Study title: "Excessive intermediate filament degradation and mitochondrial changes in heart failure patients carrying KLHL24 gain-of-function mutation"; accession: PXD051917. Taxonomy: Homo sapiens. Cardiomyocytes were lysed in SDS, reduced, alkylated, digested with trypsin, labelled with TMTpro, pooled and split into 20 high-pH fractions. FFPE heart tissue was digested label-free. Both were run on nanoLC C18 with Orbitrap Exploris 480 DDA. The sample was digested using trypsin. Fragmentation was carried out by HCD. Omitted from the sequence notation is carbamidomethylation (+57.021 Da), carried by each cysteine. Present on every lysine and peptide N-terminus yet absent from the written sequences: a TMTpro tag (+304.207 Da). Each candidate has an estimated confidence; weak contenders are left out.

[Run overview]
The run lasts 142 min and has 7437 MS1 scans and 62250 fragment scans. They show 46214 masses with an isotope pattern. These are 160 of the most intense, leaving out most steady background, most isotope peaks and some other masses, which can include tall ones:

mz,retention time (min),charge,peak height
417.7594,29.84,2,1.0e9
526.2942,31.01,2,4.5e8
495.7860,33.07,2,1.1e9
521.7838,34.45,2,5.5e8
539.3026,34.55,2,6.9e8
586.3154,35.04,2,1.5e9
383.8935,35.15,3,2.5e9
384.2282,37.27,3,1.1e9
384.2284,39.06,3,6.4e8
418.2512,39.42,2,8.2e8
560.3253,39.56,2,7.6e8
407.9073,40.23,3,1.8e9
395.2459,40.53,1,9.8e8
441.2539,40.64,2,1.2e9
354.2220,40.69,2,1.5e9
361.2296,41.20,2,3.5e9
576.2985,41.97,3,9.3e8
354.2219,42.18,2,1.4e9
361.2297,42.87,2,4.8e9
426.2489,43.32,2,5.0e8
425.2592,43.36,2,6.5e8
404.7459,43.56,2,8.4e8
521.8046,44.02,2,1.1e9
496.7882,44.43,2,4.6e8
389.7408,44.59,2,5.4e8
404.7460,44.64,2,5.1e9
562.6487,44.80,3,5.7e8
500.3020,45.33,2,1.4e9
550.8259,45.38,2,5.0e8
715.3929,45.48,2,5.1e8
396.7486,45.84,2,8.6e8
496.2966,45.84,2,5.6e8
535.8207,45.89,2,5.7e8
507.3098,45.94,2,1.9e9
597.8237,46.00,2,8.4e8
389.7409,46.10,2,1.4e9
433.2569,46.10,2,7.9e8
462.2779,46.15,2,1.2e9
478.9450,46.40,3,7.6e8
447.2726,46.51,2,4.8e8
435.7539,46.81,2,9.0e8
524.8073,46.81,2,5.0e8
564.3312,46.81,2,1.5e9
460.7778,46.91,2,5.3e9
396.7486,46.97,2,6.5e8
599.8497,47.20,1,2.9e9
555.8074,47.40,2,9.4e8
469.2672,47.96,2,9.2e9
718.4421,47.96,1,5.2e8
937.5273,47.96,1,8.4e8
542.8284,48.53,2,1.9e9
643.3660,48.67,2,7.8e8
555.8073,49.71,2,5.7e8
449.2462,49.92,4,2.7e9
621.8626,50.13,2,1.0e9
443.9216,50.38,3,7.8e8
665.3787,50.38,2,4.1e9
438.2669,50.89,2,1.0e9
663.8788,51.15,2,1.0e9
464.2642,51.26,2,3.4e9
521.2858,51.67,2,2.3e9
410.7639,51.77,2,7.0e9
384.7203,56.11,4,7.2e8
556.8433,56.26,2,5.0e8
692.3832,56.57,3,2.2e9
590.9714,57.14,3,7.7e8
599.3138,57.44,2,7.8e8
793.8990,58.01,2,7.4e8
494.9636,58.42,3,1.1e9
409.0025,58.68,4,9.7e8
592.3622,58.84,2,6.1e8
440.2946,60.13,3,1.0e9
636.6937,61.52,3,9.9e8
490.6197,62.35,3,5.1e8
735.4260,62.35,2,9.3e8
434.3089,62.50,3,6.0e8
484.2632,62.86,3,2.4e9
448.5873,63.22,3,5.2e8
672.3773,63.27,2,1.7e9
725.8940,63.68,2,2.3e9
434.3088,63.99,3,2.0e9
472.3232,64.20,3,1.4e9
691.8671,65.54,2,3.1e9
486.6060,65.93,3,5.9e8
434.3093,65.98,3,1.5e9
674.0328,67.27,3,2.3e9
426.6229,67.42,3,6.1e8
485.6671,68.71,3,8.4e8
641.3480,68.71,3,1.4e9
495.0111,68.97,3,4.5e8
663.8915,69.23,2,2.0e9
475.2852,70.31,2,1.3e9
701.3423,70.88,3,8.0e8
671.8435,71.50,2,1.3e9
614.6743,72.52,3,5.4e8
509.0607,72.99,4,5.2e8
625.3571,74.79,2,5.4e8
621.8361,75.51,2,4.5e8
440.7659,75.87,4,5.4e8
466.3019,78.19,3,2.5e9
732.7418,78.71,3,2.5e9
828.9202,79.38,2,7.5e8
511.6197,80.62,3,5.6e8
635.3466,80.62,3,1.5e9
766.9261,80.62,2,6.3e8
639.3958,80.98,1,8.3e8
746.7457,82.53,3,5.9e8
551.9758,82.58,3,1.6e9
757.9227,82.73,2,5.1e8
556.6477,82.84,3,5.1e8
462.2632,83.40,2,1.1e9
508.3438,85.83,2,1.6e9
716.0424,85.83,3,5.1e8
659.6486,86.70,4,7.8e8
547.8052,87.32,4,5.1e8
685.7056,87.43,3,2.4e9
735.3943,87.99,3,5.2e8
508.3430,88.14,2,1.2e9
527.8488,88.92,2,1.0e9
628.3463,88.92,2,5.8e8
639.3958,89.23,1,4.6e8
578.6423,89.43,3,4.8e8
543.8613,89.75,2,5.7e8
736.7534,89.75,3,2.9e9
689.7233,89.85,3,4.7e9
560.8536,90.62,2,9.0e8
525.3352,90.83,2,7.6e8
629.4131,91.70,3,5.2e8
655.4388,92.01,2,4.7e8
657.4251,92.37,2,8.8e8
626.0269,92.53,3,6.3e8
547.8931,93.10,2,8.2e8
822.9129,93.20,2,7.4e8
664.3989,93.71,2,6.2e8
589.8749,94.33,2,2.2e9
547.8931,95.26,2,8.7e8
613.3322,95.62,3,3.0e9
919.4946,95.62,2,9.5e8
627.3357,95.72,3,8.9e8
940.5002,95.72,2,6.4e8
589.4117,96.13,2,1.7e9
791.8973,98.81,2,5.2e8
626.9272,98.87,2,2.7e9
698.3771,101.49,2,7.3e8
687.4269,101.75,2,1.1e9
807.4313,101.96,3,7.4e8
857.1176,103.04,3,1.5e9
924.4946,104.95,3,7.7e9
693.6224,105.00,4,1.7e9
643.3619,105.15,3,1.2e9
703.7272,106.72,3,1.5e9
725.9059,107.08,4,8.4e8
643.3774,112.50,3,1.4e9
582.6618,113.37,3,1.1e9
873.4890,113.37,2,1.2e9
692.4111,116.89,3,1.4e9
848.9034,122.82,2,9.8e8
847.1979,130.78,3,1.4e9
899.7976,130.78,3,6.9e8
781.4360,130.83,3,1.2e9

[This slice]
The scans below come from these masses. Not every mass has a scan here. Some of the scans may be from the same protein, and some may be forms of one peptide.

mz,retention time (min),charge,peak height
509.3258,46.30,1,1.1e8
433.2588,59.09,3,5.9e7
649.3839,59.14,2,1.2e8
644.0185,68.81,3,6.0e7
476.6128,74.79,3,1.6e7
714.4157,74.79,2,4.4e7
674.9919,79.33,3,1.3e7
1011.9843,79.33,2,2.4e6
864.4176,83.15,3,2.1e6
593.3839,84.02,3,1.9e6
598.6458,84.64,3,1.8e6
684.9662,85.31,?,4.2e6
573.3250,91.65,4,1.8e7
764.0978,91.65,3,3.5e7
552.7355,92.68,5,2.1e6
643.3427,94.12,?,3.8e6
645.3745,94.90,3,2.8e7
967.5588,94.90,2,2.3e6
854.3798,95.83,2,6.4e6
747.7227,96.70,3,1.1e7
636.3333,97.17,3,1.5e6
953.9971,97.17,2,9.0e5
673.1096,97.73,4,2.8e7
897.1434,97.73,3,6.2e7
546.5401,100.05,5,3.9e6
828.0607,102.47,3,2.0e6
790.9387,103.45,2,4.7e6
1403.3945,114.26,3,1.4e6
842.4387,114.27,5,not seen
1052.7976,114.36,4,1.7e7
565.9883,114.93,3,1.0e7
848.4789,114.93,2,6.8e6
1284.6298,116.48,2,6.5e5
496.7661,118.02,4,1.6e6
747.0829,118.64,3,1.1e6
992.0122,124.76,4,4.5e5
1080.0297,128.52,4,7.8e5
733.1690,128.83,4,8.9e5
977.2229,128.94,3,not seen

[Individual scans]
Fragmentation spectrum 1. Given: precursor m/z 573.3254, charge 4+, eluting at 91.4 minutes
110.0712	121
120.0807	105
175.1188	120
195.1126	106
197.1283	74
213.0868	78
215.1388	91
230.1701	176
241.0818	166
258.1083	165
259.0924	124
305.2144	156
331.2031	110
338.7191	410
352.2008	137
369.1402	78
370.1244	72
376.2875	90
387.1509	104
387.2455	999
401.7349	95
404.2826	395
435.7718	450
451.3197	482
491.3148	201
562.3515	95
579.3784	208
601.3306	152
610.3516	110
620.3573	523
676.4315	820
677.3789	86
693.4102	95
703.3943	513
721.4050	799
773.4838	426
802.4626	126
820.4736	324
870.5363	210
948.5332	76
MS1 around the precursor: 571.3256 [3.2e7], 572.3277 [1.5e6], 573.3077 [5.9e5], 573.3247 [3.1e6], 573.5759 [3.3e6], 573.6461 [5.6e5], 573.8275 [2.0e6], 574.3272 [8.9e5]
Proposed peptide: VSETVQEELTPPPQK
Certainty: almost certain
Not ruled out: none
Protein: Myomesin-1 (MYOM1, P52179)
Interpreted peaks: 387.2455 y4(2+), 676.4315 y3, 721.4050 b4, 620.3573 b3, 703.3943 b4-H2O, 451.3197 y1, 435.7718 y5(2+), 773.4838 y4, 338.7191 y3(2+), 404.2826 b1, 820.4736 b5, 870.5363 y5, 579.3784 y2, 491.3148 b2, 241.0818 int EE-H2O, 258.1083 int QE, 305.2144 whole tag, 802.4626 b5-H2O, 259.0924 int EE, 195.1126 int PP, 387.1509 int QEE, 562.3515 y2-NH3, 693.4102 a4, 215.1388 int LT, 376.2875 a1, 369.1402 int QEE-H2O, 948.5332 b6, 197.1283 int LT-H2O

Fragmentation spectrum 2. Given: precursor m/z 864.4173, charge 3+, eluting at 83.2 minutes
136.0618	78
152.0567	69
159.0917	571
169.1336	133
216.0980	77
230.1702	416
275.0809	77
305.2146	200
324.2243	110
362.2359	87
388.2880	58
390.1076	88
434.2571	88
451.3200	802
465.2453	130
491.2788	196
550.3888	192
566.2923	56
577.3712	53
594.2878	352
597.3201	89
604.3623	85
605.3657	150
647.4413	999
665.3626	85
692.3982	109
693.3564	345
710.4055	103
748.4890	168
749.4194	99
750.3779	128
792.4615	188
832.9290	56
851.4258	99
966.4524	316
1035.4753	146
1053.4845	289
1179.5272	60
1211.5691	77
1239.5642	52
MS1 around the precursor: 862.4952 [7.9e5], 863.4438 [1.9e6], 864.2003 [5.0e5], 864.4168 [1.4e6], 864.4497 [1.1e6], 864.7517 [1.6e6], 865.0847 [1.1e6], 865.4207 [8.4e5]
Proposed peptide: CEVGTDSWSQCNDTPVK
Certainty: almost certain
Not ruled out: none
Protein: Myomesin-1 (MYOM1, P52179)
Interpreted peaks: 647.4413 y3, 451.3200 y1, 159.0917 immonium W, 594.2878 b2, 693.3564 b3, 966.4524 b6, 1053.4845 b7, 305.2146 whole tag, 550.3888 y2, 748.4890 y4, 1035.4753 b7-H2O, 465.2453 b1, 750.3779 b4, 324.2243 y3(2+), 851.4258 b5, 390.1076 int CND, 665.3626 a3, 216.0980 int SQ, 1211.5691 a8, 275.0809 int CN, 566.2923 a2, 1239.5642 b8

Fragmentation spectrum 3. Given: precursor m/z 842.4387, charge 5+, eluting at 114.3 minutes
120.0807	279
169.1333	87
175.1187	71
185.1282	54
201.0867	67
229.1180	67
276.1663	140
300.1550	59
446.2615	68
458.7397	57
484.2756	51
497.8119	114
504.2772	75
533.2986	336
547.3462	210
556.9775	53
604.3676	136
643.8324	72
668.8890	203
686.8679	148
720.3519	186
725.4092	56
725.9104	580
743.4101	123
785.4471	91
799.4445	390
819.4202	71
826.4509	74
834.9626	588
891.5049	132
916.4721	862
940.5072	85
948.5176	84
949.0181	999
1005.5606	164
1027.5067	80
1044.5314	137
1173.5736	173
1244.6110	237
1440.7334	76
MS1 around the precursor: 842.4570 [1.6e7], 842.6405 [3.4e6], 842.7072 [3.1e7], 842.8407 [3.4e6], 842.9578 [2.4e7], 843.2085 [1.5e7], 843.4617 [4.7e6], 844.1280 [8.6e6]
Proposed peptide: SRPSAPWTGQIIVTEEEPSEGIVPGPPTDLSVTEATR
Certainty: about even
Not ruled out: none
Protein: Myomesin-1 (MYOM1, P52179), if the peptide is right
Interpreted peaks: 686.8679 b10(2+), 276.1663 y2, 891.5049 b14-NH3(2+), 743.4101 b11(2+), 1440.7334 y14, 643.8324 y12(2+), 175.1187 y1
Probably mixed in: QKEVNENFAIDLIAEQPVSEVETR [z=4] - 504.2772 y4, 720.3519 y6, 819.4202 y7, 916.4721 y8, 1044.5314 y9, 1173.5736 y10, 1244.6110 y11

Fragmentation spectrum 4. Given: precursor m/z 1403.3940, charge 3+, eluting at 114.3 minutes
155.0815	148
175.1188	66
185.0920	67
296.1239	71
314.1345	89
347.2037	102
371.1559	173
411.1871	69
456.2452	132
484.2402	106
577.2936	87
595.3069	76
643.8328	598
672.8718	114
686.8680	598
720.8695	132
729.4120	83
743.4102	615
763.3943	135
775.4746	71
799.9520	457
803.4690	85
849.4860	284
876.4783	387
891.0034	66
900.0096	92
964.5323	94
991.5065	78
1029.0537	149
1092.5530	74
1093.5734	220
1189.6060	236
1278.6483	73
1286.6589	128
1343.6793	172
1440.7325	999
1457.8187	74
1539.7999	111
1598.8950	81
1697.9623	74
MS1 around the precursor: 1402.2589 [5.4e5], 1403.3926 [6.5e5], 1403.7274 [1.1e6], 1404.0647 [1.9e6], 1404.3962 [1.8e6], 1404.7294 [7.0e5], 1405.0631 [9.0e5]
Proposed peptide: SRPSAPWTGQIIVTEEEPSEGIVPGPPTDLSVTEATR
Certainty: almost certain
Not ruled out: none
Protein: Myomesin-1 (MYOM1, P52179)
Interpreted peaks: 1440.7325 y14, 743.4102 b11(2+), 643.8328 y12(2+), 686.8680 b10(2+), 799.9520 b12(2+), 876.4783 y8, 849.4860 b13(2+), 1189.6060 y11, 1093.5734 b17(2+), 371.1559 int PSEG, 1343.6793 y13, 1029.0537 b16(2+), 155.0815 int PG, 763.3943 y7, 720.8695 y14(2+), 1286.6589 y12, 1539.7999 y15, 484.2402 int PSEGI, 347.2037 y3, 964.5323 b15(2+), 900.0096 b14(2+), 314.1345 int EPS, 577.2936 y5, 803.4690 b5, 1598.8950 b12, 991.5065 y9, 595.3069 y11(2+), 1697.9623 b13, 1092.5530 y10, 1278.6483 b21(2+), 775.4746 a5, 296.1239 int EPS-H2O, 411.1871 int PPTD, 185.0920 int PS, 891.0034 b14-H2O(2+), 175.1188 y1

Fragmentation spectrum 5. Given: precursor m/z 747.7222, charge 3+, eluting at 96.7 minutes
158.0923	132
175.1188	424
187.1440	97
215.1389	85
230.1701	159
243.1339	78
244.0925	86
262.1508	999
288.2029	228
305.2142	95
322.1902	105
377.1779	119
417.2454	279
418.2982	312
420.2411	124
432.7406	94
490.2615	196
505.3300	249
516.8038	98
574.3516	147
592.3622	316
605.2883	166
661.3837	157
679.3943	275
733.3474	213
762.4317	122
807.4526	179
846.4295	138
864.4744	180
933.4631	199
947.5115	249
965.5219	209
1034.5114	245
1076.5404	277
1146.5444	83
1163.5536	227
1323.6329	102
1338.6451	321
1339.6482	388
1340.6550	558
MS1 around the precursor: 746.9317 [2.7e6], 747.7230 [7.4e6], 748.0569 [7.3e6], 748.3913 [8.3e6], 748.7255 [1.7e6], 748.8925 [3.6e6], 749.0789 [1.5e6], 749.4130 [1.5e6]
Proposed peptide: LSSSQGTIETSLQDIDSR
Certainty: almost certain
Not ruled out: none
Protein: Serine/threonine-protein kinase TBK1 (TBK1, Q9UHD2)
Interpreted peaks: 262.1508 y2, 175.1188 y1, 592.3622 b3, 418.2982 b1, 679.3943 b4, 947.5115 b7-H2O, 505.3300 b2, 1034.5114 y9, 1163.5536 y10, 733.3474 y6, 965.5219 b7, 933.4631 y8, 490.2615 y4, 864.4744 b6, 807.4526 b5, 605.2883 y5, 661.3837 b4-H2O, 574.3516 b3-H2O, 846.4295 y7, 158.0923 y1-NH3, 377.1779 y3, 187.1440 int TI-CO, 305.2142 whole tag, 244.0925 int QD, 215.1389 int TI, 243.1339 int IE

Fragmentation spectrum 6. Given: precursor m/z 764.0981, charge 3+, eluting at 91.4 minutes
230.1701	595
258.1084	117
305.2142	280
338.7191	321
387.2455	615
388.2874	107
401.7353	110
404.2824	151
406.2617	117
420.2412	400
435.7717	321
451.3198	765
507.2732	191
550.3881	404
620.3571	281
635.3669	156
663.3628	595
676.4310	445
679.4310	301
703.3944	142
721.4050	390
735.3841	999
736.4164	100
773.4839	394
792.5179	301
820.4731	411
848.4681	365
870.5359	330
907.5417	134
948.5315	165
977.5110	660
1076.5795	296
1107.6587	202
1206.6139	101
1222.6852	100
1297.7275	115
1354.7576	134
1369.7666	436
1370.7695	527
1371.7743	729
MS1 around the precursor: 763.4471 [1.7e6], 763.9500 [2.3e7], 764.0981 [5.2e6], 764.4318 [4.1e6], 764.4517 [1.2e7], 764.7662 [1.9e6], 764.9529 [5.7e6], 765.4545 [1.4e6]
Same neutral mass as scan 1, in a different charge state and at about the same time. Shared peaks include that scan's b6, y1, y3, y3(2+), y4, y4(2+), y5 and y5(2+).
Proposed peptide: VSETVQEELTPPPQK
Certainty: almost certain
Not ruled out: none
Protein: Myomesin-1 (MYOM1, P52179)
Interpreted peaks: 451.3198 y1, 387.2455 y4(2+), 663.3628 y9-NH3(2+), 676.4310 y3, 820.4731 b5, 773.4839 y4, 721.4050 b4, 870.5359 y5, 435.7717 y5(2+), 338.7191 y3(2+), 620.3571 b3, 305.2142 whole tag, 948.5315 b6, 404.2824 b1, 703.3944 b4-H2O, 258.1084 int QE, 1206.6139 b8
Probably mixed in: DSLDIEVK [z=2] - 507.2732 b2, 550.3881 y2, 679.4310 y3, 735.3841 b4, 792.5179 y4, 848.4681 b5, 907.5417 y5, 977.5110 b6, 1076.5795 b7, 1107.6587 y7

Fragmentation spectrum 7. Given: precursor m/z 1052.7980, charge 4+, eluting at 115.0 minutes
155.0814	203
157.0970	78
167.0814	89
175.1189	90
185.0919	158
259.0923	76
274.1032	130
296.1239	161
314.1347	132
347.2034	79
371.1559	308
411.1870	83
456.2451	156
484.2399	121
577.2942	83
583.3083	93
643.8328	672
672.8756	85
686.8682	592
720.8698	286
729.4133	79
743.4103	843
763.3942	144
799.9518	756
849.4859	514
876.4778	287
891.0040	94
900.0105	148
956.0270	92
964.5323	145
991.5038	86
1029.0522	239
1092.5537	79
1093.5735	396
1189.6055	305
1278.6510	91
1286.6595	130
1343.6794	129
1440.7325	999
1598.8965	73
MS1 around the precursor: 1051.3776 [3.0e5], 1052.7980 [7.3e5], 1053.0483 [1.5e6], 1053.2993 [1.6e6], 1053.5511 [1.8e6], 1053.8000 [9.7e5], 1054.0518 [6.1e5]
Same neutral mass as scan 4, in a different charge state. The peaks in common include that scan's y9, y10, y11, y12, y12(2+), y13, y14 and y14(2+).
Proposed peptide: SRPSAPWTGQIIVTEEEPSEGIVPGPPTDLSVTEATR
Certainty: almost certain
Not ruled out: none
Protein: Myomesin-1 (MYOM1, P52179)
Interpreted peaks: 1440.7325 y14, 743.4103 b11(2+), 799.9518 b12(2+), 643.8328 y12(2+), 686.8682 b10(2+), 849.4859 b13(2+), 1093.5735 b17(2+), 371.1559 int PSEG, 1189.6055 y11, 876.4778 y8, 720.8698 y14(2+), 1029.0522 b16(2+), 155.0814 int PG, 296.1239 int EPS-H2O, 185.0919 int PS, 900.0105 b14(2+), 964.5323 b15(2+), 763.3942 y7, 314.1347 int EPS, 274.1032 int SEG, 1286.6595 y12, 1343.6794 y13, 484.2399 int PSEGI, 891.0040 b14-H2O(2+), 583.3083 int PSEGIV, 956.0270 b15-NH3(2+), 1278.6510 b21(2+), 175.1189 y1, 167.0814 int PS-H2O, 991.5038 y9, 577.2942 y5, 411.1870 int PPTD, 347.2034 y3, 1092.5537 y10, 157.0970 int PS-CO, 259.0923 int EE, 1598.8965 b12

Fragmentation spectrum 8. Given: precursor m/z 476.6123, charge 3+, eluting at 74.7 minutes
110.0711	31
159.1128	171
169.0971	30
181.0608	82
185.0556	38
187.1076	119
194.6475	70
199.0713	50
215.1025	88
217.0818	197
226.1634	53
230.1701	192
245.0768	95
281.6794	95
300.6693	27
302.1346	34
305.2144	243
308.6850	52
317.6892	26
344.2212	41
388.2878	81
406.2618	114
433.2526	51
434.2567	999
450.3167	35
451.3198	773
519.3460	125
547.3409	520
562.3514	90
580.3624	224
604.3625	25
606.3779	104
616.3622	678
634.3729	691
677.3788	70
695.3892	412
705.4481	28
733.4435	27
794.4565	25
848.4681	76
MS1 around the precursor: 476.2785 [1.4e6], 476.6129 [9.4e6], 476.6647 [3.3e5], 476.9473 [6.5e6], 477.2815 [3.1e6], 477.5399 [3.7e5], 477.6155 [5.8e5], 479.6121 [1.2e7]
Proposed peptide: EISVDEK
Certainty: almost certain
Not ruled out: none
Protein: Myomesin-1 (MYOM1, P52179)
Interpreted peaks: 434.2567 b1, 451.3198 y1, 634.3729 b3, 616.3622 b3-H2O, 547.3409 b2, 695.3892 y3, 305.2144 whole tag, 580.3624 y2, 217.0818 int DE-CO, 159.1128 int SV-CO, 519.3460 a2, 187.1076 int SV, 406.2618 a1, 606.3779 a3, 281.6794 y2-H2O(2+), 245.0768 int DE, 562.3514 y2-H2O, 215.1025 int VD, 848.4681 b5, 677.3788 y3-H2O, 226.1634 y1(2+), 302.1346 int SVD, 169.0971 int SV-H2O, 705.4481 a4, 733.4435 b4, 794.4565 y4

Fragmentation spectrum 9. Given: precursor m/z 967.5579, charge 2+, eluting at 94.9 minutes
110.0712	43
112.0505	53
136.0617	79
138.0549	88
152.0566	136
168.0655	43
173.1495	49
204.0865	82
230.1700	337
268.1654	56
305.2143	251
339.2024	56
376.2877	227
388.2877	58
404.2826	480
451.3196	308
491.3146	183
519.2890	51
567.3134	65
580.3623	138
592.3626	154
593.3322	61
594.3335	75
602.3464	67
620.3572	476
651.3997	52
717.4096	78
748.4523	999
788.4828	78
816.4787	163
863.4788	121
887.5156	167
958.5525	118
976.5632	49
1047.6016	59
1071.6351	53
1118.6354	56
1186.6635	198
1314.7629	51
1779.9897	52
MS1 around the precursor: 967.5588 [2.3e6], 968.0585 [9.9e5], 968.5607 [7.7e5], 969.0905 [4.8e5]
Proposed peptide: VSEPVAALDPAEK
Certainty: almost certain
Not ruled out: none
Protein: Myomesin-1 (MYOM1, P52179)
Interpreted peaks: 748.4523 y4, 404.2826 b1, 620.3572 b3, 451.3196 y1, 305.2143 whole tag, 376.2877 a1, 1186.6635 b9, 491.3146 b2, 887.5156 b6, 816.4787 b5, 592.3626 a3, 580.3623 y2, 863.4788 y5, 958.5525 b7, 717.4096 b4, 788.4828 a5, 602.3464 b3-H2O, 567.3134 int PVAALD, 1047.6016 y7, 1118.6354 y8, 268.1654 int PVA, 339.2024 int PVAA, 1071.6351 b8, 651.3997 y3, 1314.7629 y10, 976.5632 y6

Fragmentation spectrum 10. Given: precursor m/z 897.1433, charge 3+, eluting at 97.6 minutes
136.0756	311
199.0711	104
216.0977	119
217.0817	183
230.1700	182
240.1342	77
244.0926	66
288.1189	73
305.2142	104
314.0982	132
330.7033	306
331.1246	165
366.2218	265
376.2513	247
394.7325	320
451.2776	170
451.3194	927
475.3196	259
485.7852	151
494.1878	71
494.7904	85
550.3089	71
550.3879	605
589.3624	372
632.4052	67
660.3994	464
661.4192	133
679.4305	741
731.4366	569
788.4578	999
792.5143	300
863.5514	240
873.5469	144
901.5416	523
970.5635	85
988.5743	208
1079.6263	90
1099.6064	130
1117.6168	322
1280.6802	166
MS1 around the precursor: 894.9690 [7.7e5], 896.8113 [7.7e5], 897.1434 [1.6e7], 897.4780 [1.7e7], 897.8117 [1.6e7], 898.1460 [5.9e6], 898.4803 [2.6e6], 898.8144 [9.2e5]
Proposed peptide: AVNAAGLSEYSQDSEAIEVK
Certainty: almost certain
Not ruled out: none
Protein: Myomesin-1 (MYOM1, P52179)
Interpreted peaks: 788.4578 b6, 451.3194 y1, 679.4305 y3, 550.3879 y2, 731.4366 b5, 901.5416 b7, 660.3994 b4, 589.3624 b3, 1117.6168 b9, 136.0756 immonium Y, 792.5143 y4, 475.3196 b2, 376.2513 b1, 863.5514 y5, 988.5743 b8, 217.0817 int SE, 1280.6802 b10, 331.1246 int SQD, 873.5469 a7, 661.4192 y3-H2O, 1099.6064 b9-H2O, 216.0977 int SQ, 199.0711 int SE-H2O, 305.2142 whole tag, 1079.6263 y7, 970.5635 b8-H2O, 288.1189 int SEA, 494.1878 int YSQD, 632.4052 a4, 244.0926 int QD

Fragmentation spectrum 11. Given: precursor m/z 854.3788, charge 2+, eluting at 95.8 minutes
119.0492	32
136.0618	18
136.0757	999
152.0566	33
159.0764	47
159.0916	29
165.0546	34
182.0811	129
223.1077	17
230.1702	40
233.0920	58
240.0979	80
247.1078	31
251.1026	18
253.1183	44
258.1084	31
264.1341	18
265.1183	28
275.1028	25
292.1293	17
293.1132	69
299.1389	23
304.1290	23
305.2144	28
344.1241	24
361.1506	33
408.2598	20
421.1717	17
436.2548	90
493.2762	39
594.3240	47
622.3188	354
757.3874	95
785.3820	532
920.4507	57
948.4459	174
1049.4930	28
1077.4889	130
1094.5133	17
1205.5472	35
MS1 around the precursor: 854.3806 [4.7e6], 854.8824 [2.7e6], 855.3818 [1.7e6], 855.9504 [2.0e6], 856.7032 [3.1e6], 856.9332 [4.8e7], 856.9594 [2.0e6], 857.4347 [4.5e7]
Proposed peptide: MGEYYEQYSAY
Certainty: almost certain
Not ruled out: none
Protein: Myomesin-1 (MYOM1, P52179)
Interpreted peaks: 136.0757 immonium Y, 785.3820 b4, 622.3188 b3, 948.4459 b5, 1077.4889 b6, 182.0811 y1, 757.3874 a4, 436.2548 b1, 240.0979 int EQ-H2O, 293.1132 int EY, 233.0920 int YS-H2O, 920.4507 a5, 159.0764 int SA, 594.3240 a3, 253.1183 y2, 493.2762 b2, 1205.5472 b7, 258.1084 int EQ, 1049.4930 a6, 265.1183 int EY-CO, 305.2144 whole tag, 275.1028 int EY-H2O, 408.2598 a1, 251.1026 int YS, 264.1341 int QY-CO, 292.1293 int QY, 421.1717 int YEQ, 223.1077 int YS-CO

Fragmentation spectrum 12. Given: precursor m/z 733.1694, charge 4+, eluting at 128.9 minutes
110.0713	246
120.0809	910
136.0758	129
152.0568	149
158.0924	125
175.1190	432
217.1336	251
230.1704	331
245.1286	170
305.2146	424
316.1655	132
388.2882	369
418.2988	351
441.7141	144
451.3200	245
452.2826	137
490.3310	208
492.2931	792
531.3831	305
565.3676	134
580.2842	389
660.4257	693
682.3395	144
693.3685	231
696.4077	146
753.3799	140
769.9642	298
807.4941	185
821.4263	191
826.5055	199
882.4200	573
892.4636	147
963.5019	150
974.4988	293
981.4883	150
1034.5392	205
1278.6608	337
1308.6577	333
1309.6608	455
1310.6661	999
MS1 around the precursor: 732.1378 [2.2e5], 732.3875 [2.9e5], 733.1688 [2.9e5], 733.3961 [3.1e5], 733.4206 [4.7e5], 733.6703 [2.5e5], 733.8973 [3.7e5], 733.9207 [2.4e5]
Proposed peptide: LLEFNQGKLPFAAAQIGNSFR
Certainty: almost certain
Not ruled out: none
Protein: Glycine--tRNA ligase (GARS1, P41250)
Interpreted peaks: 120.0809 immonium F, 660.4257 b3, 175.1190 y1, 305.2146 whole tag, 580.2842 y5, 418.2988 b1, 1278.6608 y12, 531.3831 b2, 769.9642 b8(2+), 217.1336 int PF-CO, 693.3685 y6, 490.3310 int GK, 1034.5392 y10, 826.5055 b9(2+), 821.4263 y7, 807.4941 b4, 245.1286 int PF, 963.5019 y9, 892.4636 y8, 316.1655 int PFA, 158.0924 y1-NH3

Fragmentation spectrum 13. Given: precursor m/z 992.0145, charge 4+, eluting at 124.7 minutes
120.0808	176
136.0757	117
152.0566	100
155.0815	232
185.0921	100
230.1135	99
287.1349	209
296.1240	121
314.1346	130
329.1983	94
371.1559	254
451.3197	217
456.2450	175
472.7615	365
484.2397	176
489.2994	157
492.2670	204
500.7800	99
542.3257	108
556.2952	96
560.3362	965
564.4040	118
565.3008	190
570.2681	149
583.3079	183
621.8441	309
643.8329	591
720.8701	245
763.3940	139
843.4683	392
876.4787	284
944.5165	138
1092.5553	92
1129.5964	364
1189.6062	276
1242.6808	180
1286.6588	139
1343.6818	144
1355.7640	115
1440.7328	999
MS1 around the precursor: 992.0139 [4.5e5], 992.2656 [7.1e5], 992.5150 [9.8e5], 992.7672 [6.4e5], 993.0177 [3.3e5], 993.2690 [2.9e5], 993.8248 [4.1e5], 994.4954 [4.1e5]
Relative to scan 4, this peptide measures about 243.13 Da lighter. Recurring here: that scan's y8, y10, y11, y12, y12(2+), y13, y14 and y14(2+). Shifted by that mass: that scan's b5 to 560.3362 (b3 here), b12 to 1355.7640 (b10 here).
Proposed peptide: PSAPWTGQIIVTEEEPSEGIVPGPPTDLSVTEATR
Certainty: highly likely
Not ruled out: none
Protein: Myomesin-1 (MYOM1, P52179)
Interpreted peaks: 1440.7328 y14, 560.3362 b3, 643.8329 y12(2+), 843.4683 b5, 1129.5964 b8, 876.4787 y8, 1189.6062 y11, 371.1559 int PSEG, 720.8701 y14(2+), 155.0815 int PG, 287.1349 int TGQ, 583.3079 int PSEGIV, 1242.6808 b9, 484.2397 int PSEGI, 489.2994 b2, 570.2681 int PWTGQ, 1343.6818 y13, 763.3940 y7, 1286.6588 y12, 944.5165 b6, 314.1346 int EPS, 296.1240 int EPS-H2O, 1355.7640 b10, 542.3257 b3-H2O, 185.0921 int PS, 230.1135 y4-NH3(2+), 1092.5553 y10

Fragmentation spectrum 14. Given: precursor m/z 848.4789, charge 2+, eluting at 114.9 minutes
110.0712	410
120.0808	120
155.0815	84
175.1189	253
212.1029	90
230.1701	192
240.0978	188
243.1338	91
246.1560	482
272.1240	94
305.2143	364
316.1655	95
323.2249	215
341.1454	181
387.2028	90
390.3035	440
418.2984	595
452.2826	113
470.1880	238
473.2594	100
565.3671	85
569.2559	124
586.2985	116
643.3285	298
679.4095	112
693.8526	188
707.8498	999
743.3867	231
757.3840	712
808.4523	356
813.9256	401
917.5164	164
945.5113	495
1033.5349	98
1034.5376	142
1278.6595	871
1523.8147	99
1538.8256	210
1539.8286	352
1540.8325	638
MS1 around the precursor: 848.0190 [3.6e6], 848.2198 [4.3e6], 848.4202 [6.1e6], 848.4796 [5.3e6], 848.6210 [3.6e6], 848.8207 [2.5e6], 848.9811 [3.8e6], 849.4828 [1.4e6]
Relative to scan 12, the neutral mass is about 1233.71 Da lighter. Recurring here: scan 12's b1, y1, y10 and y12.
Proposed peptide: LPFAAAQIGNSFR
Certainty: highly likely
Not ruled out: none
Protein: Glycine--tRNA ligase (GARS1, P41250)
Interpreted peaks: 1278.6595 y12, 418.2984 b1, 390.3035 a1, 305.2143 whole tag, 175.1189 y1, 1034.5376 y10, 120.0808 immonium F, 586.2985 int PFAAAQ, 316.1655 int PFA, 387.2028 int PFAA

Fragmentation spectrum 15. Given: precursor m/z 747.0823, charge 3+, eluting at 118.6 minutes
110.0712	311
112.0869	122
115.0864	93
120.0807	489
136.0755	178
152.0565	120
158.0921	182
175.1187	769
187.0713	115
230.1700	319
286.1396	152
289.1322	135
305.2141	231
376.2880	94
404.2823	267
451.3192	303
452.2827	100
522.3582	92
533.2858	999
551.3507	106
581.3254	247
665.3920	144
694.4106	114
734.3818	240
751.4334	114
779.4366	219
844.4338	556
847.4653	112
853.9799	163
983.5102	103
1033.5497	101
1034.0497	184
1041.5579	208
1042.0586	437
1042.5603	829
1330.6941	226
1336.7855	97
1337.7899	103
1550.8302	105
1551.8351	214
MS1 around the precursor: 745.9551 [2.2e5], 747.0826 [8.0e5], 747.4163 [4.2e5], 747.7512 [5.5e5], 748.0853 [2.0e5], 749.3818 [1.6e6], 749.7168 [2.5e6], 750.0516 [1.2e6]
Proposed peptide: VFNNISFLRPVDVQMR
Certainty: highly likely
Not ruled out: none
Protein: Serine/threonine-protein kinase TBK1 (TBK1, Q9UHD2)
Interpreted peaks: 533.2858 y4, 175.1187 y1, 844.4338 y7, 120.0807 immonium F, 404.2823 b1, 305.2141 whole tag, 1330.6941 y11-NH3, 779.4366 b4, 158.0921 y1-NH3, 853.9799 b12(2+), 665.3920 b3, 289.1322 y2-NH3, 112.0869 immonium R-NH3, 551.3507 b2, 983.5102 y8-NH3, 376.2880 a1

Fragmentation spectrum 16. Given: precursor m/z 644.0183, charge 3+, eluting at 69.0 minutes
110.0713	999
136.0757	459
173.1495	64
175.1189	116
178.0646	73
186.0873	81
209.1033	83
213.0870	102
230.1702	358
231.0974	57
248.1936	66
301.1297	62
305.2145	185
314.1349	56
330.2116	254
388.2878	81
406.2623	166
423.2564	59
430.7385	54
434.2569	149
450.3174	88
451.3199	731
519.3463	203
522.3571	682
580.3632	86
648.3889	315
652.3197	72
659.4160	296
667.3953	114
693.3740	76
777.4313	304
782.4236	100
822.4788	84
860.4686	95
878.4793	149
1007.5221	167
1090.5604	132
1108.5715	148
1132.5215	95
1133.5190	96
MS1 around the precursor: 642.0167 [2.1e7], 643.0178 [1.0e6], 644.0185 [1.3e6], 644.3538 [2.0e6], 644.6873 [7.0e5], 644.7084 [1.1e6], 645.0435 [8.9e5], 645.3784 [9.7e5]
Proposed peptide: TLEETETYHAK
Certainty: almost certain
Not ruled out: none
Protein: Myomesin-1 (MYOM1, P52179)
Interpreted peaks: 110.0713 immonium H, 451.3199 y1, 522.3571 y2, 136.0757 immonium Y, 648.3889 b3, 777.4313 b4, 659.4160 y3, 330.2116 y3(2+), 519.3463 b2, 305.2145 whole tag, 1007.5221 b6, 406.2623 b1, 878.4793 b5, 1108.5715 b7, 1090.5604 b7-H2O, 213.0870 int ET-H2O, 860.4686 b5-H2O, 822.4788 y4, 209.1033 int HA, 301.1297 int YH, 231.0974 int ET

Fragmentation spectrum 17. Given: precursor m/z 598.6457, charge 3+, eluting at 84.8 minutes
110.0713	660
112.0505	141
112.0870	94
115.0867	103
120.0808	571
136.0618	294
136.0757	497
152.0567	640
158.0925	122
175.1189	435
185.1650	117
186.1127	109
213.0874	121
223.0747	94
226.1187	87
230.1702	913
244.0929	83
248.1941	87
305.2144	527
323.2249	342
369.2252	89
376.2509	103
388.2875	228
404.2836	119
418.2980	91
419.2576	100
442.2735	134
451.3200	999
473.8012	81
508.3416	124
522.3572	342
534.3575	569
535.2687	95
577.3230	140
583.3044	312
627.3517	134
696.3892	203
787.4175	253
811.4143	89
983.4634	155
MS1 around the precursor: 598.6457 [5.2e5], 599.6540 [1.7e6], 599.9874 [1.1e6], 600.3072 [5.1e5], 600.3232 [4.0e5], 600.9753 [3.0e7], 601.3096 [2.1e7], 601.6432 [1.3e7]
Proposed peptide: YDLDGDASMAK
Certainty: almost certain
Not ruled out: none
Protein: Serine/threonine-protein kinase TBK1 (TBK1, Q9UHD2)
Interpreted peaks: 451.3200 y1, 305.2144 whole tag, 136.0757 immonium Y, 522.3572 y2, 583.3044 b2, 696.3892 b3, 983.4634 b6, 811.4143 b4, 244.0929 int GDA

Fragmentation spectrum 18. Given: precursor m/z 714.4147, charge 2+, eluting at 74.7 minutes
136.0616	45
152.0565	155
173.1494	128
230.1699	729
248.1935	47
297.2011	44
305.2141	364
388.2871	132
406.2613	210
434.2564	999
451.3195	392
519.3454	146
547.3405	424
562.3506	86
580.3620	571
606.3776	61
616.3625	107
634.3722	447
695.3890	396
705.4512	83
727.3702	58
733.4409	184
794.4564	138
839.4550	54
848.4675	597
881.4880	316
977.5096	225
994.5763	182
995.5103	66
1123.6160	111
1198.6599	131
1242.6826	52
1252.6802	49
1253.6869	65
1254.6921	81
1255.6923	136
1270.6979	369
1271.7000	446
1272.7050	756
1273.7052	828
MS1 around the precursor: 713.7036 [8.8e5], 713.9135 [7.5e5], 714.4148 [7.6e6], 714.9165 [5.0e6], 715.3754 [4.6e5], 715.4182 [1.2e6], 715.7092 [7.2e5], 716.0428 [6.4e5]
The same neutral mass as scan 8, in a different charge state and at about the same time. Shared peaks include that scan's b2, b3, b4, b5, y1, y2, y3 and y4.
Proposed peptide: EISVDEK
Certainty: almost certain
Not ruled out: none
Protein: Myomesin-1 (MYOM1, P52179)
Interpreted peaks: 434.2564 b1, 848.4675 b5, 580.3620 y2, 634.3722 b3, 547.3405 b2, 695.3890 y3, 451.3195 y1, 305.2141 whole tag, 881.4880 y5, 977.5096 b6, 406.2613 a1, 733.4409 b4, 994.5763 y6, 519.3454 a2, 794.4564 y4, 616.3625 b3-H2O, 562.3506 y2-H2O, 606.3776 a3

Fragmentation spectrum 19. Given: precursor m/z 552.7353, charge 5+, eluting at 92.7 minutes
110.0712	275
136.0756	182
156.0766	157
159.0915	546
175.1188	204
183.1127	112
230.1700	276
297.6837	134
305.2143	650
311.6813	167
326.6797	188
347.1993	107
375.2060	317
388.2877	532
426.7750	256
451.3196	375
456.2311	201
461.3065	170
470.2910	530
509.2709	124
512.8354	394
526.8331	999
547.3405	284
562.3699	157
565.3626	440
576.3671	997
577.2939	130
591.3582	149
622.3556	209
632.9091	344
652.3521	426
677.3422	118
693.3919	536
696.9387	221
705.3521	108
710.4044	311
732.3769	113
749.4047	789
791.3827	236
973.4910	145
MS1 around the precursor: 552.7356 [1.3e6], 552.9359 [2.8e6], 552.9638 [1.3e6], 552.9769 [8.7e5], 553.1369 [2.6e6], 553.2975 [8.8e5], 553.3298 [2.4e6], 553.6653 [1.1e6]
Proposed peptide: KDSLVLQWKPPVHSGR
Certainty: almost certain
Not ruled out: none
Protein: Myomesin-1 (MYOM1, P52179)
Interpreted peaks: 526.8331 b4(2+), 576.3671 b5(2+), 749.4047 y7, 305.2143 whole tag, 159.0915 immonium W, 470.2910 b3(2+), 652.3521 y6, 632.9091 b6(2+), 375.2060 y7(2+), 110.0712 immonium H, 426.7750 b2(2+), 696.9387 b7(2+), 175.1188 y1, 456.2311 y4, 326.6797 y6(2+), 591.3582 y8(2+), 732.3769 y7-NH3

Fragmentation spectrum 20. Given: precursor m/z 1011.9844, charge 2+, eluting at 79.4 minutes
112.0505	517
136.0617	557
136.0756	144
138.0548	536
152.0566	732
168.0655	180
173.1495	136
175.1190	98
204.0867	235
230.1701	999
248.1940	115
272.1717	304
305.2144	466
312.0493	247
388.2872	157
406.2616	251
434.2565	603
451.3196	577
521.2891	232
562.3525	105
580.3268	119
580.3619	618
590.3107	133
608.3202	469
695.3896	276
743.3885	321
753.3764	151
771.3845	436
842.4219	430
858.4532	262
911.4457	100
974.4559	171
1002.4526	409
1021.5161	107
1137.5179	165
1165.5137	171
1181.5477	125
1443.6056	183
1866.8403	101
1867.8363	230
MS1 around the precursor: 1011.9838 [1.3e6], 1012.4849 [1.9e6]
Proposed peptide: ESSYACYYDEK
Certainty: almost certain
Not ruled out: none
Protein: Legumain (LGMN, Q99538)
Interpreted peaks: 580.3619 y2, 434.2565 b1, 451.3196 y1, 608.3202 b3, 305.2144 whole tag, 771.3845 b4, 842.4219 b5, 1002.4526 b6, 743.3885 a4, 695.3896 y3, 858.4532 y4, 406.2616 a1, 521.2891 b2, 1443.6056 b9, 1165.5137 b7, 974.4559 a6, 1137.5179 a7, 753.3764 b4-H2O, 136.0756 immonium Y, 590.3107 b3-H2O, 1181.5477 y6, 580.3268 a3, 1021.5161 y5, 562.3525 y2-H2O

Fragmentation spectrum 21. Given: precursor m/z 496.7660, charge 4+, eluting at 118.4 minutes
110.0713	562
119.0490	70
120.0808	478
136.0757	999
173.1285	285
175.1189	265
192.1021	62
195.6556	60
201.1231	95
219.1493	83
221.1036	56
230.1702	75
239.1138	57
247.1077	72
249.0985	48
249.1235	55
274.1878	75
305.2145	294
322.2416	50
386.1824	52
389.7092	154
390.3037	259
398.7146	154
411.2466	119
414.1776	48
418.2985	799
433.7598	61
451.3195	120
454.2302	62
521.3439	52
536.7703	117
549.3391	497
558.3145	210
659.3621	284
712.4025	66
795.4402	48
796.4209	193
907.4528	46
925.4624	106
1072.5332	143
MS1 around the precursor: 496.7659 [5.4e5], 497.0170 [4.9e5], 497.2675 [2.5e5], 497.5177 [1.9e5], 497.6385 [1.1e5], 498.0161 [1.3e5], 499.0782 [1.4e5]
Proposed peptide: IMYTVFEHTFHVR
Certainty: almost certain
Not ruled out: none
Protein: Glycine--tRNA ligase (GARS1, P41250)
Interpreted peaks: 136.0757 immonium Y, 418.2985 b1, 110.0713 immonium H, 549.3391 b2, 120.0808 immonium F, 305.2145 whole tag, 173.1285 int TV-CO, 659.3621 y5, 175.1189 y1, 390.3037 a1, 558.3145 y4, 796.4209 y6, 398.7146 y6(2+), 389.7092 y6-H2O(2+), 1072.5332 y8, 411.2466 y3, 536.7703 y8(2+), 925.4624 y7, 201.1231 int TV, 274.1878 y2, 712.4025 b3, 454.2302 y7-H2O(2+), 239.1138 int HT, 221.1036 int HT-H2O, 249.1235 int TF, 521.3439 a2, 386.1824 int HTF, 414.1776 int FEH, 795.4402 b4-H2O, 907.4528 y7-H2O

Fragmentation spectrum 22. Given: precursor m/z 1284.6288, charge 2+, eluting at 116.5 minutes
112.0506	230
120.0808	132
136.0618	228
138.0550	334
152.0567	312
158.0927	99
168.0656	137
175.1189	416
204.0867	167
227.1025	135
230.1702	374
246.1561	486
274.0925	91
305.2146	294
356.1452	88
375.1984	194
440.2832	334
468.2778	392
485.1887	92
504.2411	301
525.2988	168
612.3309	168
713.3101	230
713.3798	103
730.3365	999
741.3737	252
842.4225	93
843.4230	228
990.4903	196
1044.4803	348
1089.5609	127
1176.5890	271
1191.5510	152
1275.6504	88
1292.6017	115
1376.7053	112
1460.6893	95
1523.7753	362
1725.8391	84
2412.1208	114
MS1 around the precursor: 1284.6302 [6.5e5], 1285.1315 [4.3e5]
Proposed peptide: YGSETSDFTVSVFIPEEEAR with an M+1 precursor
Certainty: almost certain
Not ruled out: none
Protein: Myomesin-1 (MYOM1, P52179)
Interpreted peaks: 730.3365 y6, 246.1561 y2, 175.1189 y1, 468.2778 b1, 1523.7753 y13, 1044.4803 b7, 440.2832 a1, 504.2411 y4, 305.2146 whole tag, 1176.5890 y10, 741.3737 b4, 713.3101 y6-NH3, 843.4230 y7, 990.4903 y8, 375.1984 y3, 525.2988 b2, 612.3309 b3, 1191.5510 b8, 227.1025 int PE, 120.0808 immonium F, 1089.5609 y9, 1292.6017 b9, 1376.7053 y12, 713.3798 a4, 158.0927 y1-NH3, 1460.6893 b11-H2O, 842.4225 b5, 485.1887 int PEEE, 356.1452 int PEE, 1275.6504 y11, 1725.8391 y15

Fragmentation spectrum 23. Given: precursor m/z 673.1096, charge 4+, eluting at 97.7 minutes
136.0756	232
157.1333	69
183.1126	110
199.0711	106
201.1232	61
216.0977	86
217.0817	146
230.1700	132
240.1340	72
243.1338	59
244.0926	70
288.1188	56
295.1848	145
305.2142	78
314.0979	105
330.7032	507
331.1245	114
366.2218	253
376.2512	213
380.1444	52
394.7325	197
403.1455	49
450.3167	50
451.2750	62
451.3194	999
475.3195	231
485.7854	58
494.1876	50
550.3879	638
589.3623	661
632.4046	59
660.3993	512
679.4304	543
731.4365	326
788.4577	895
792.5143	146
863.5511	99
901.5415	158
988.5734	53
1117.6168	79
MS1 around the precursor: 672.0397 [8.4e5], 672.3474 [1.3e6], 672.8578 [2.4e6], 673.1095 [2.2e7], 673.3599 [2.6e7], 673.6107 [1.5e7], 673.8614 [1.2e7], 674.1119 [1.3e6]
Same neutral mass as scan 10, at another charge and at about the same time. Shared peaks include scan 10's b7, b8, b9, y1, y2, y3, y4 and y5.
Proposed peptide: AVNAAGLSEYSQDSEAIEVK
Certainty: almost certain
Not ruled out: none
Protein: Myomesin-1 (MYOM1, P52179)
Interpreted peaks: 451.3194 y1, 788.4577 b6, 589.3623 b3, 550.3879 y2, 679.4304 y3, 660.3993 b4, 731.4365 b5, 136.0756 immonium Y, 475.3195 b2, 376.2512 b1, 901.5415 b7, 792.5143 y4, 217.0817 int SE, 331.1245 int SQD, 183.1126 int LS-H2O, 199.0711 int SE-H2O, 863.5511 y5, 216.0977 int SQ, 1117.6168 b9, 305.2142 whole tag, 244.0926 int QD, 201.1232 int LS, 632.4046 a4, 243.1338 int IE, 288.1188 int SEA, 988.5734 b8, 380.1444 int SEY, 494.1876 int YSQD, 403.1455 int DSEA

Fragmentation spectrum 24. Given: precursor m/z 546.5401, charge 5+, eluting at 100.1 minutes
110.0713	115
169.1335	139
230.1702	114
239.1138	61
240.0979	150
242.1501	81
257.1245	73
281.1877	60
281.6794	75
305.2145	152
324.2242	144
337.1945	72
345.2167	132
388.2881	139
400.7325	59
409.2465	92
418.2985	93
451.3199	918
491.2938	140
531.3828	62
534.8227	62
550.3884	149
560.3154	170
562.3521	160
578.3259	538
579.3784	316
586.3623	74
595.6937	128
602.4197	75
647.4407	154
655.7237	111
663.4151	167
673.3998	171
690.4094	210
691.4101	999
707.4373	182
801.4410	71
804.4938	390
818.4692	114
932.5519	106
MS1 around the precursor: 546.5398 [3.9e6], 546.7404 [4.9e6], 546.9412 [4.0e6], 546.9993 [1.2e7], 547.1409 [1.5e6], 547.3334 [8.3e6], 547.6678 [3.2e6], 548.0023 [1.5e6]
Proposed peptide: LLALSHEHKFPTVPVK
Certainty: almost certain
Not ruled out: none
Protein: Myomesin-1 (MYOM1, P52179)
Interpreted peaks: 451.3199 y1, 647.4407 y3, 305.2145 whole tag, 550.3884 y2, 324.2242 y3(2+), 595.6937 b10(3+), 110.0713 immonium H, 932.5519 b11-H2O(2+), 418.2985 b1, 602.4197 b3, 534.8227 b7(2+), 531.3828 b2

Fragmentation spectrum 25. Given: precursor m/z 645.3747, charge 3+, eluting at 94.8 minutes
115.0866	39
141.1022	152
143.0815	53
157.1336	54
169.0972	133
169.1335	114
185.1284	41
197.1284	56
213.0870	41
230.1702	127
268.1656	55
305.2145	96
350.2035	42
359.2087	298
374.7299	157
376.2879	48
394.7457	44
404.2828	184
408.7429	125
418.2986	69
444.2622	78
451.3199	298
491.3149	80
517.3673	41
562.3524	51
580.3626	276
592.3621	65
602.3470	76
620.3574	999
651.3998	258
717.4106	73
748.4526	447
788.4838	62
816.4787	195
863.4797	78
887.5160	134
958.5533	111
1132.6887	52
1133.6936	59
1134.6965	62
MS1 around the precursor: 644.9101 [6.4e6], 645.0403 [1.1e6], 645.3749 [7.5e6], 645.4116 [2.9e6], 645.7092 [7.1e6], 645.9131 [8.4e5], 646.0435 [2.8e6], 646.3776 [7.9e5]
The same neutral mass as scan 9, at another charge and at about the same time. The peaks in common include scan 9's b5, b6, b7, y1, y2, y3, y4 and y5.
Proposed peptide: VSEPVAALDPAEK
Certainty: almost certain
Not ruled out: none
Protein: Myomesin-1 (MYOM1, P52179)
Interpreted peaks: 620.3574 b3, 748.4526 y4, 451.3199 y1, 580.3626 y2, 651.3998 y3, 816.4787 b5, 404.2828 b1, 374.7299 y4(2+), 141.1022 int PA-CO, 887.5160 b6, 169.0972 int PA, 169.1335 int PV-CO, 958.5533 b7, 305.2145 whole tag, 491.3149 b2, 863.4797 y5, 602.3470 b3-H2O, 717.4106 b4, 592.3621 a3, 788.4838 a5, 197.1284 int PV, 268.1656 int PVA, 157.1336 int AL-CO, 143.0815 int AA, 562.3524 y2-H2O, 376.2879 a1, 185.1284 int AL, 213.0870 int DP, 115.0866 int AA-CO

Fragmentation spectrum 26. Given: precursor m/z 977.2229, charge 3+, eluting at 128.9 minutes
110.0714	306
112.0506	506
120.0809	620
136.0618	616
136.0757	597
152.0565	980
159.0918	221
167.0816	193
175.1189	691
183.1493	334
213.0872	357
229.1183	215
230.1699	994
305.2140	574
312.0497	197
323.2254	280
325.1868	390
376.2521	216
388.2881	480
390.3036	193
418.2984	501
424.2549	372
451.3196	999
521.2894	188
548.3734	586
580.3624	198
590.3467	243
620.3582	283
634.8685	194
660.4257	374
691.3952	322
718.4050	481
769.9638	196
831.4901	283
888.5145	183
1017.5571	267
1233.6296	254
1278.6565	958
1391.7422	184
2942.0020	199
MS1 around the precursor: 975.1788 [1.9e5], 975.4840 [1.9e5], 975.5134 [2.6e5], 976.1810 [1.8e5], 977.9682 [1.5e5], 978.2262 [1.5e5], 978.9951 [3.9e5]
The same neutral mass as scan 12, in a different charge state and at about the same time. Recurring here: scan 12's b1, b3, b8(2+), y1 and y12.
Proposed peptide: LLEFNQGKLPFAAAQIGNSFR
Certainty: highly likely
Not ruled out: none
Protein: Glycine--tRNA ligase (GARS1, P41250)
Interpreted peaks: 1278.6565 y12, 175.1189 y1, 120.0809 immonium F, 305.2140 whole tag, 418.2984 b1, 660.4257 b3, 769.9638 b8(2+), 390.3036 a1, 1391.7422 y13

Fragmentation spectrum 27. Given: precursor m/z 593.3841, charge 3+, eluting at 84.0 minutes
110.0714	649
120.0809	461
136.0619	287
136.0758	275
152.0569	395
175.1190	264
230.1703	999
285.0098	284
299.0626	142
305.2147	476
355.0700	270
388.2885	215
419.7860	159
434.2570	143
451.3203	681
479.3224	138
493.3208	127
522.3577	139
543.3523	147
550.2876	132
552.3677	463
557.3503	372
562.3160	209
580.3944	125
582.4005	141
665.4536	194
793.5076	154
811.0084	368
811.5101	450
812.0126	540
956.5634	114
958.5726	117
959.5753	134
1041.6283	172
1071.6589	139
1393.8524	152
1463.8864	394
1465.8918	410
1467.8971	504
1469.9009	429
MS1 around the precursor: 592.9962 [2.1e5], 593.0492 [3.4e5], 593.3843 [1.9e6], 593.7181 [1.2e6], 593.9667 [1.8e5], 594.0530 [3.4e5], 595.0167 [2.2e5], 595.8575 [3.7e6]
Proposed peptide: KTFQLTK
Certainty: highly likely
Not ruled out: KTFQITK (less likely)
Mass alone cannot separate the I and L versions.
Protein: Glycine--tRNA ligase (GARS1, P41250) (or a close relative)
Interpreted peaks (top candidate): 451.3203 y1, 305.2147 whole tag, 552.3677 y2, 120.0809 immonium F, 557.3503 b4(2+), 665.4536 y3, 1041.6283 y6, 419.7860 b2(2+), 793.5076 y4, 493.3208 b3(2+)

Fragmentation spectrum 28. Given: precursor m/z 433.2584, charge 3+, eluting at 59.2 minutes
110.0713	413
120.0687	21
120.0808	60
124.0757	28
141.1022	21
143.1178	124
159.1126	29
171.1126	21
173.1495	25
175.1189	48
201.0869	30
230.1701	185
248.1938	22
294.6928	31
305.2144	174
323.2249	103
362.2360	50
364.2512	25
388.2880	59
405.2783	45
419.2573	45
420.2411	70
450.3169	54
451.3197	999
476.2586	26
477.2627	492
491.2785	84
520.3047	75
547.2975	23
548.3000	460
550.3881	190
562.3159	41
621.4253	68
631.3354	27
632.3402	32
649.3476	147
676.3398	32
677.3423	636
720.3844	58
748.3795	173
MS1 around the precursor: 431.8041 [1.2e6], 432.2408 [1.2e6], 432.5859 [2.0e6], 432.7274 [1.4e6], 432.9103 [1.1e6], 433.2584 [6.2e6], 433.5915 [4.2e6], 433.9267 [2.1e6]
Proposed peptide: GDAEAVK
Certainty: highly likely
Not ruled out: DAADAVK (less likely)
The evidence is split between these peptides.
Protein: Legumain (LGMN, Q99538)
Interpreted peaks (top candidate): 451.3197 y1, 677.3423 b4, 477.2627 b2, 548.3000 b3, 550.3881 y2, 305.2144 whole tag, 748.3795 b5, 649.3476 a4, 143.1178 int AV-CO, 520.3047 a3, 621.4253 y3, 720.3844 a5, 362.2360 b1, 201.0869 int AE, 171.1126 int AV

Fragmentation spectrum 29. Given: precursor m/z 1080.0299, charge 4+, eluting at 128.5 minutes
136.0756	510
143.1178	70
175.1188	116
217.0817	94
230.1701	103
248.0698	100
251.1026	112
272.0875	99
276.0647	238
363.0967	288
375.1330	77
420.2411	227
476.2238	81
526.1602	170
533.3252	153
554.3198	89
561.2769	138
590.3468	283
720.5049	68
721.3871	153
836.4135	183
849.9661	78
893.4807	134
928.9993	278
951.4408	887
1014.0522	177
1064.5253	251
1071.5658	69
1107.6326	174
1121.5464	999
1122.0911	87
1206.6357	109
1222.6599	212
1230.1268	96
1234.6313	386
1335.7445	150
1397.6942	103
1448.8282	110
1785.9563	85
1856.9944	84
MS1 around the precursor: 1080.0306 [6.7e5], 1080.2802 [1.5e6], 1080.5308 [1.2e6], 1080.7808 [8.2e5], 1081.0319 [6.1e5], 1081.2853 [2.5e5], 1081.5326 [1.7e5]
Proposed peptide: DLGMDDLGIYSCDVTDTDGIASSYLIDEEELKR
Certainty: almost certain
Not ruled out: none
Protein: Myomesin-1 (MYOM1, P52179)
Interpreted peaks: 1121.5464 b8, 951.4408 b6, 136.0756 immonium Y, 1234.6313 b9, 363.0967 int SCD, 590.3468 b3, 928.9993 y13(2+), 1064.5253 b7, 276.0647 int CD, 420.2411 b1, 1222.6599 y7, 836.4135 b5, 1014.0522 y15(2+), 1107.6326 y6, 526.1602 int YSCD, 721.3871 b4, 533.3252 b2, 1335.7445 y8, 893.4807 y12(2+), 175.1188 y1, 251.1026 int YS, 1448.8282 y9, 1206.6357 a9, 1397.6942 b10, 248.0698 int SC, 1230.1268 y19(2+), 217.0817 int TD, 554.3198 y6(2+), 1122.0911 y17(2+), 1785.9563 y12, 1856.9944 y13, 849.9661 y11(2+), 375.1330 int CDV, 1071.5658 y16(2+), 720.5049 y3

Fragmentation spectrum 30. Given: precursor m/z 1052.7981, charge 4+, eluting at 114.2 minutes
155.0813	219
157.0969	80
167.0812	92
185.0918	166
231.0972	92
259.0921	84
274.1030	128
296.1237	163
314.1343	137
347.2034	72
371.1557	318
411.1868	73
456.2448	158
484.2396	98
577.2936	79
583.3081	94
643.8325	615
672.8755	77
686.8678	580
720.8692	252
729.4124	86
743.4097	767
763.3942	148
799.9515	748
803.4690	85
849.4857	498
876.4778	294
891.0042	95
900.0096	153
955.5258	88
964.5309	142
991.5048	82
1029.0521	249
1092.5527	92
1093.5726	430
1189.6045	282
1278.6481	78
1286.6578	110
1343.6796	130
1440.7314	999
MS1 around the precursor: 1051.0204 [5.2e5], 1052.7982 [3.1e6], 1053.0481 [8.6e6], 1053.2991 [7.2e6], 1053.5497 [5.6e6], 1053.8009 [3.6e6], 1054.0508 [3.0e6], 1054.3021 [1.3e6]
Same precursor as scan 7. Recurring here: that scan's y9, y10, y11, y12, y12(2+), y13, y14 and y14(2+).
Proposed peptide: SRPSAPWTGQIIVTEEEPSEGIVPGPPTDLSVTEATR
Certainty: almost certain
Not ruled out: none
Protein: Myomesin-1 (MYOM1, P52179)
Interpreted peaks: 1440.7314 y14, 743.4097 b11(2+), 799.9515 b12(2+), 643.8325 y12(2+), 686.8678 b10(2+), 849.4857 b13(2+), 1093.5726 b17(2+), 371.1557 int PSEG, 876.4778 y8, 1189.6045 y11, 720.8692 y14(2+), 1029.0521 b16(2+), 155.0813 int PG, 185.0918 int PS, 296.1237 int EPS-H2O, 900.0096 b14(2+), 763.3942 y7, 964.5309 b15(2+), 314.1343 int EPS, 1343.6796 y13, 274.1030 int SEG, 1286.6578 y12, 484.2396 int PSEGI, 891.0042 b14-H2O(2+), 583.3081 int PSEGIV, 167.0812 int PS-H2O, 1092.5527 y10, 231.0972 int TE, 955.5258 b15-H2O(2+), 803.4690 b5, 259.0921 int EE, 991.5048 y9, 157.0969 int PS-CO, 577.2936 y5, 1278.6481 b21(2+), 411.1868 int PPTD, 347.2034 y3

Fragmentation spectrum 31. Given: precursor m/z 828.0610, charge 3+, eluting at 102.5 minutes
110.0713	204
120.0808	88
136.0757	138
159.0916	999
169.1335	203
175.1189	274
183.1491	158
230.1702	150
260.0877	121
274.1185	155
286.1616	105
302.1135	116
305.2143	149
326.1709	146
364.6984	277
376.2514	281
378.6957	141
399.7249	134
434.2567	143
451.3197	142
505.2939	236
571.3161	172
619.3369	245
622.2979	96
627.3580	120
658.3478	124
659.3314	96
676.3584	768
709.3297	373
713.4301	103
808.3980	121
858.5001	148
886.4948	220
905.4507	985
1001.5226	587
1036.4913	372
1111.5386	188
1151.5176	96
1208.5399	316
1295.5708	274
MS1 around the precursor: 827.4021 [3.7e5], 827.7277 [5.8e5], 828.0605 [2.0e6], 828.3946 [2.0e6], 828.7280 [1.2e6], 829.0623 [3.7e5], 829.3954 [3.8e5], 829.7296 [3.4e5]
Proposed peptide: AENGPIDWSGDMPVSCSLSR
Certainty: almost certain
Not ruled out: none
Protein: Serine/threonine-protein kinase TBK1 (TBK1, Q9UHD2)
Interpreted peaks: 159.0916 immonium W, 905.4507 y8, 676.3584 b4, 1001.5226 b7, 709.3297 y6, 1036.4913 y9, 1208.5399 y11, 376.2514 b1, 175.1189 y1, 1295.5708 y12, 619.3369 b3, 505.2939 b2, 886.4948 b6, 274.1185 int WS, 305.2143 whole tag, 858.5001 a6, 326.1709 int PID, 658.3478 b4-H2O, 260.0877 int SGD, 808.3980 y7, 302.1135 int DW, 659.3314 b4-NH3, 1151.5176 y10, 622.2979 y5

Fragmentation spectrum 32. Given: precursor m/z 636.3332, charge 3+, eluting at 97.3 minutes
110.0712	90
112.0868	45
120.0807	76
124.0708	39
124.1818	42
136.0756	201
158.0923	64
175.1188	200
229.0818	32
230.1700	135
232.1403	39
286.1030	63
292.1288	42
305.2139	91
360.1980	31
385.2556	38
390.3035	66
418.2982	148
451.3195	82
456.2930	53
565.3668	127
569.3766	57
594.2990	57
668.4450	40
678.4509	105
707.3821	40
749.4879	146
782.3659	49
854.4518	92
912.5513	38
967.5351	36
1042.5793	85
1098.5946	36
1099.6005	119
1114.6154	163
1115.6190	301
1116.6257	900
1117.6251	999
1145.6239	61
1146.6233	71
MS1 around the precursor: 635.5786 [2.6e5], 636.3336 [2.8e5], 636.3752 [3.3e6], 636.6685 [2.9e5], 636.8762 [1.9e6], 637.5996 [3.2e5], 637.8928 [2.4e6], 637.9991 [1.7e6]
Proposed peptide: SSMDGAGAEEVLAPLR
Certainty: highly likely
Not ruled out: none
Protein: Glycine--tRNA ligase (GARS1, P41250)
Interpreted peaks: 175.1188 y1, 305.2139 whole tag, 158.0923 y1-NH3, 569.3766 y5, 456.2930 y4, 782.3659 b5, 112.0868 immonium R-NH3, 668.4450 y6, 385.2556 y3

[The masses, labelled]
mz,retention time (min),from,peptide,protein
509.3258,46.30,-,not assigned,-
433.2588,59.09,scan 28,GDAEAVK,LGMN
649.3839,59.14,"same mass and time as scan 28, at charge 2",GDAEAVK,LGMN
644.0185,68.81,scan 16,TLEETETYHAK,MYOM1
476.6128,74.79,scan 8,EISVDEK,MYOM1
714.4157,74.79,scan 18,EISVDEK,MYOM1
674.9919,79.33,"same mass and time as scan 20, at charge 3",ESSYACYYDEK,LGMN
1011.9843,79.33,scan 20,ESSYACYYDEK,LGMN
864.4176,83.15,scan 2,CEVGTDSWSQCNDTPVK,MYOM1
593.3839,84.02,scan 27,KTFQLTK,GARS1 (or a close relative)
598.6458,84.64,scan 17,YDLDGDASMAK,TBK1
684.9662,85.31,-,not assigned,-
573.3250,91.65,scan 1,VSETVQEELTPPPQK,MYOM1
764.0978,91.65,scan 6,VSETVQEELTPPPQK,MYOM1
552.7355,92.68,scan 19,KDSLVLQWKPPVHSGR,MYOM1
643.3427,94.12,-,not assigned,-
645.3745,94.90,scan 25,VSEPVAALDPAEK,MYOM1
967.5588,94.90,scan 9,VSEPVAALDPAEK,MYOM1
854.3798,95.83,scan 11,MGEYYEQYSAY,MYOM1
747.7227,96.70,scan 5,LSSSQGTIETSLQDIDSR,TBK1
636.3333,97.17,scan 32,SSMDGAGAEEVLAPLR,GARS1
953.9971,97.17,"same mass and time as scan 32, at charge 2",SSMDGAGAEEVLAPLR,GARS1
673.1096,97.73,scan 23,AVNAAGLSEYSQDSEAIEVK,MYOM1
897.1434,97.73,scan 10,AVNAAGLSEYSQDSEAIEVK,MYOM1
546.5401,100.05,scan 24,LLALSHEHKFPTVPVK,MYOM1
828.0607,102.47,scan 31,AENGPIDWSGDMPVSCSLSR,TBK1
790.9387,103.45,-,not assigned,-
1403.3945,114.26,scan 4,SRPSAPWTGQIIVTEEEPSEGIVPGPPTDLSVTEATR,MYOM1
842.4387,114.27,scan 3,SRPSAPWTGQIIVTEEEPSEGIVPGPPTDLSVTEATR (uncertain),"MYOM1, if the peptide is right"
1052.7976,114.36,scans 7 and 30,SRPSAPWTGQIIVTEEEPSEGIVPGPPTDLSVTEATR,MYOM1
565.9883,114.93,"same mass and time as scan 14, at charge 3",LPFAAAQIGNSFR,GARS1
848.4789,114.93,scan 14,LPFAAAQIGNSFR,GARS1
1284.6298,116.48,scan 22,YGSETSDFTVSVFIPEEEAR with an M+1 precursor,MYOM1
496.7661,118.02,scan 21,IMYTVFEHTFHVR,GARS1
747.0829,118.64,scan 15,VFNNISFLRPVDVQMR,TBK1
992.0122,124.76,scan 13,PSAPWTGQIIVTEEEPSEGIVPGPPTDLSVTEATR,MYOM1
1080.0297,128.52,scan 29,DLGMDDLGIYSCDVTDTDGIASSYLIDEEELKR,MYOM1
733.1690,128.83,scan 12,LLEFNQGKLPFAAAQIGNSFR,GARS1
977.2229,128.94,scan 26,LLEFNQGKLPFAAAQIGNSFR,GARS1

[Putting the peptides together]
- Scans 1, 2, 4, 6, 7, 8, 9, 10, 11, 13, 16, 18, 19, 22, 23, 24, 25, 29 and 30: 13 peptides of Myomesin-1 (MYOM1, P52179). These scans cover residues 257-267, 486-496, 549-565, 598-610, 615-651, 813-832, 899-913, 1052-1067, 1199-1247, 1397-1403 and 1652-1671 of its 1685 residues. Scan 3 may belong here too.
- Scans 5, 15, 17 and 31: 4 peptides of Serine/threonine-protein kinase TBK1 (TBK1, Q9UHD2). These scans cover residues 39-54, 252-271, 406-416 and 508-525 of its 729 residues.
- Scans 12, 14, 21, 26, 27 and 32: 5 peptides of Glycine--tRNA ligase (GARS1, P41250). These scans cover residues 53-68, 311-331, 547-553 and 584-596 of its 739 residues. 1 of the peptides could also come from a close relative.
- Scans 20 and 28: 2 peptides of Legumain (LGMN, Q99538). These scans cover residues 119-125 and 214-224 of its 433 residues.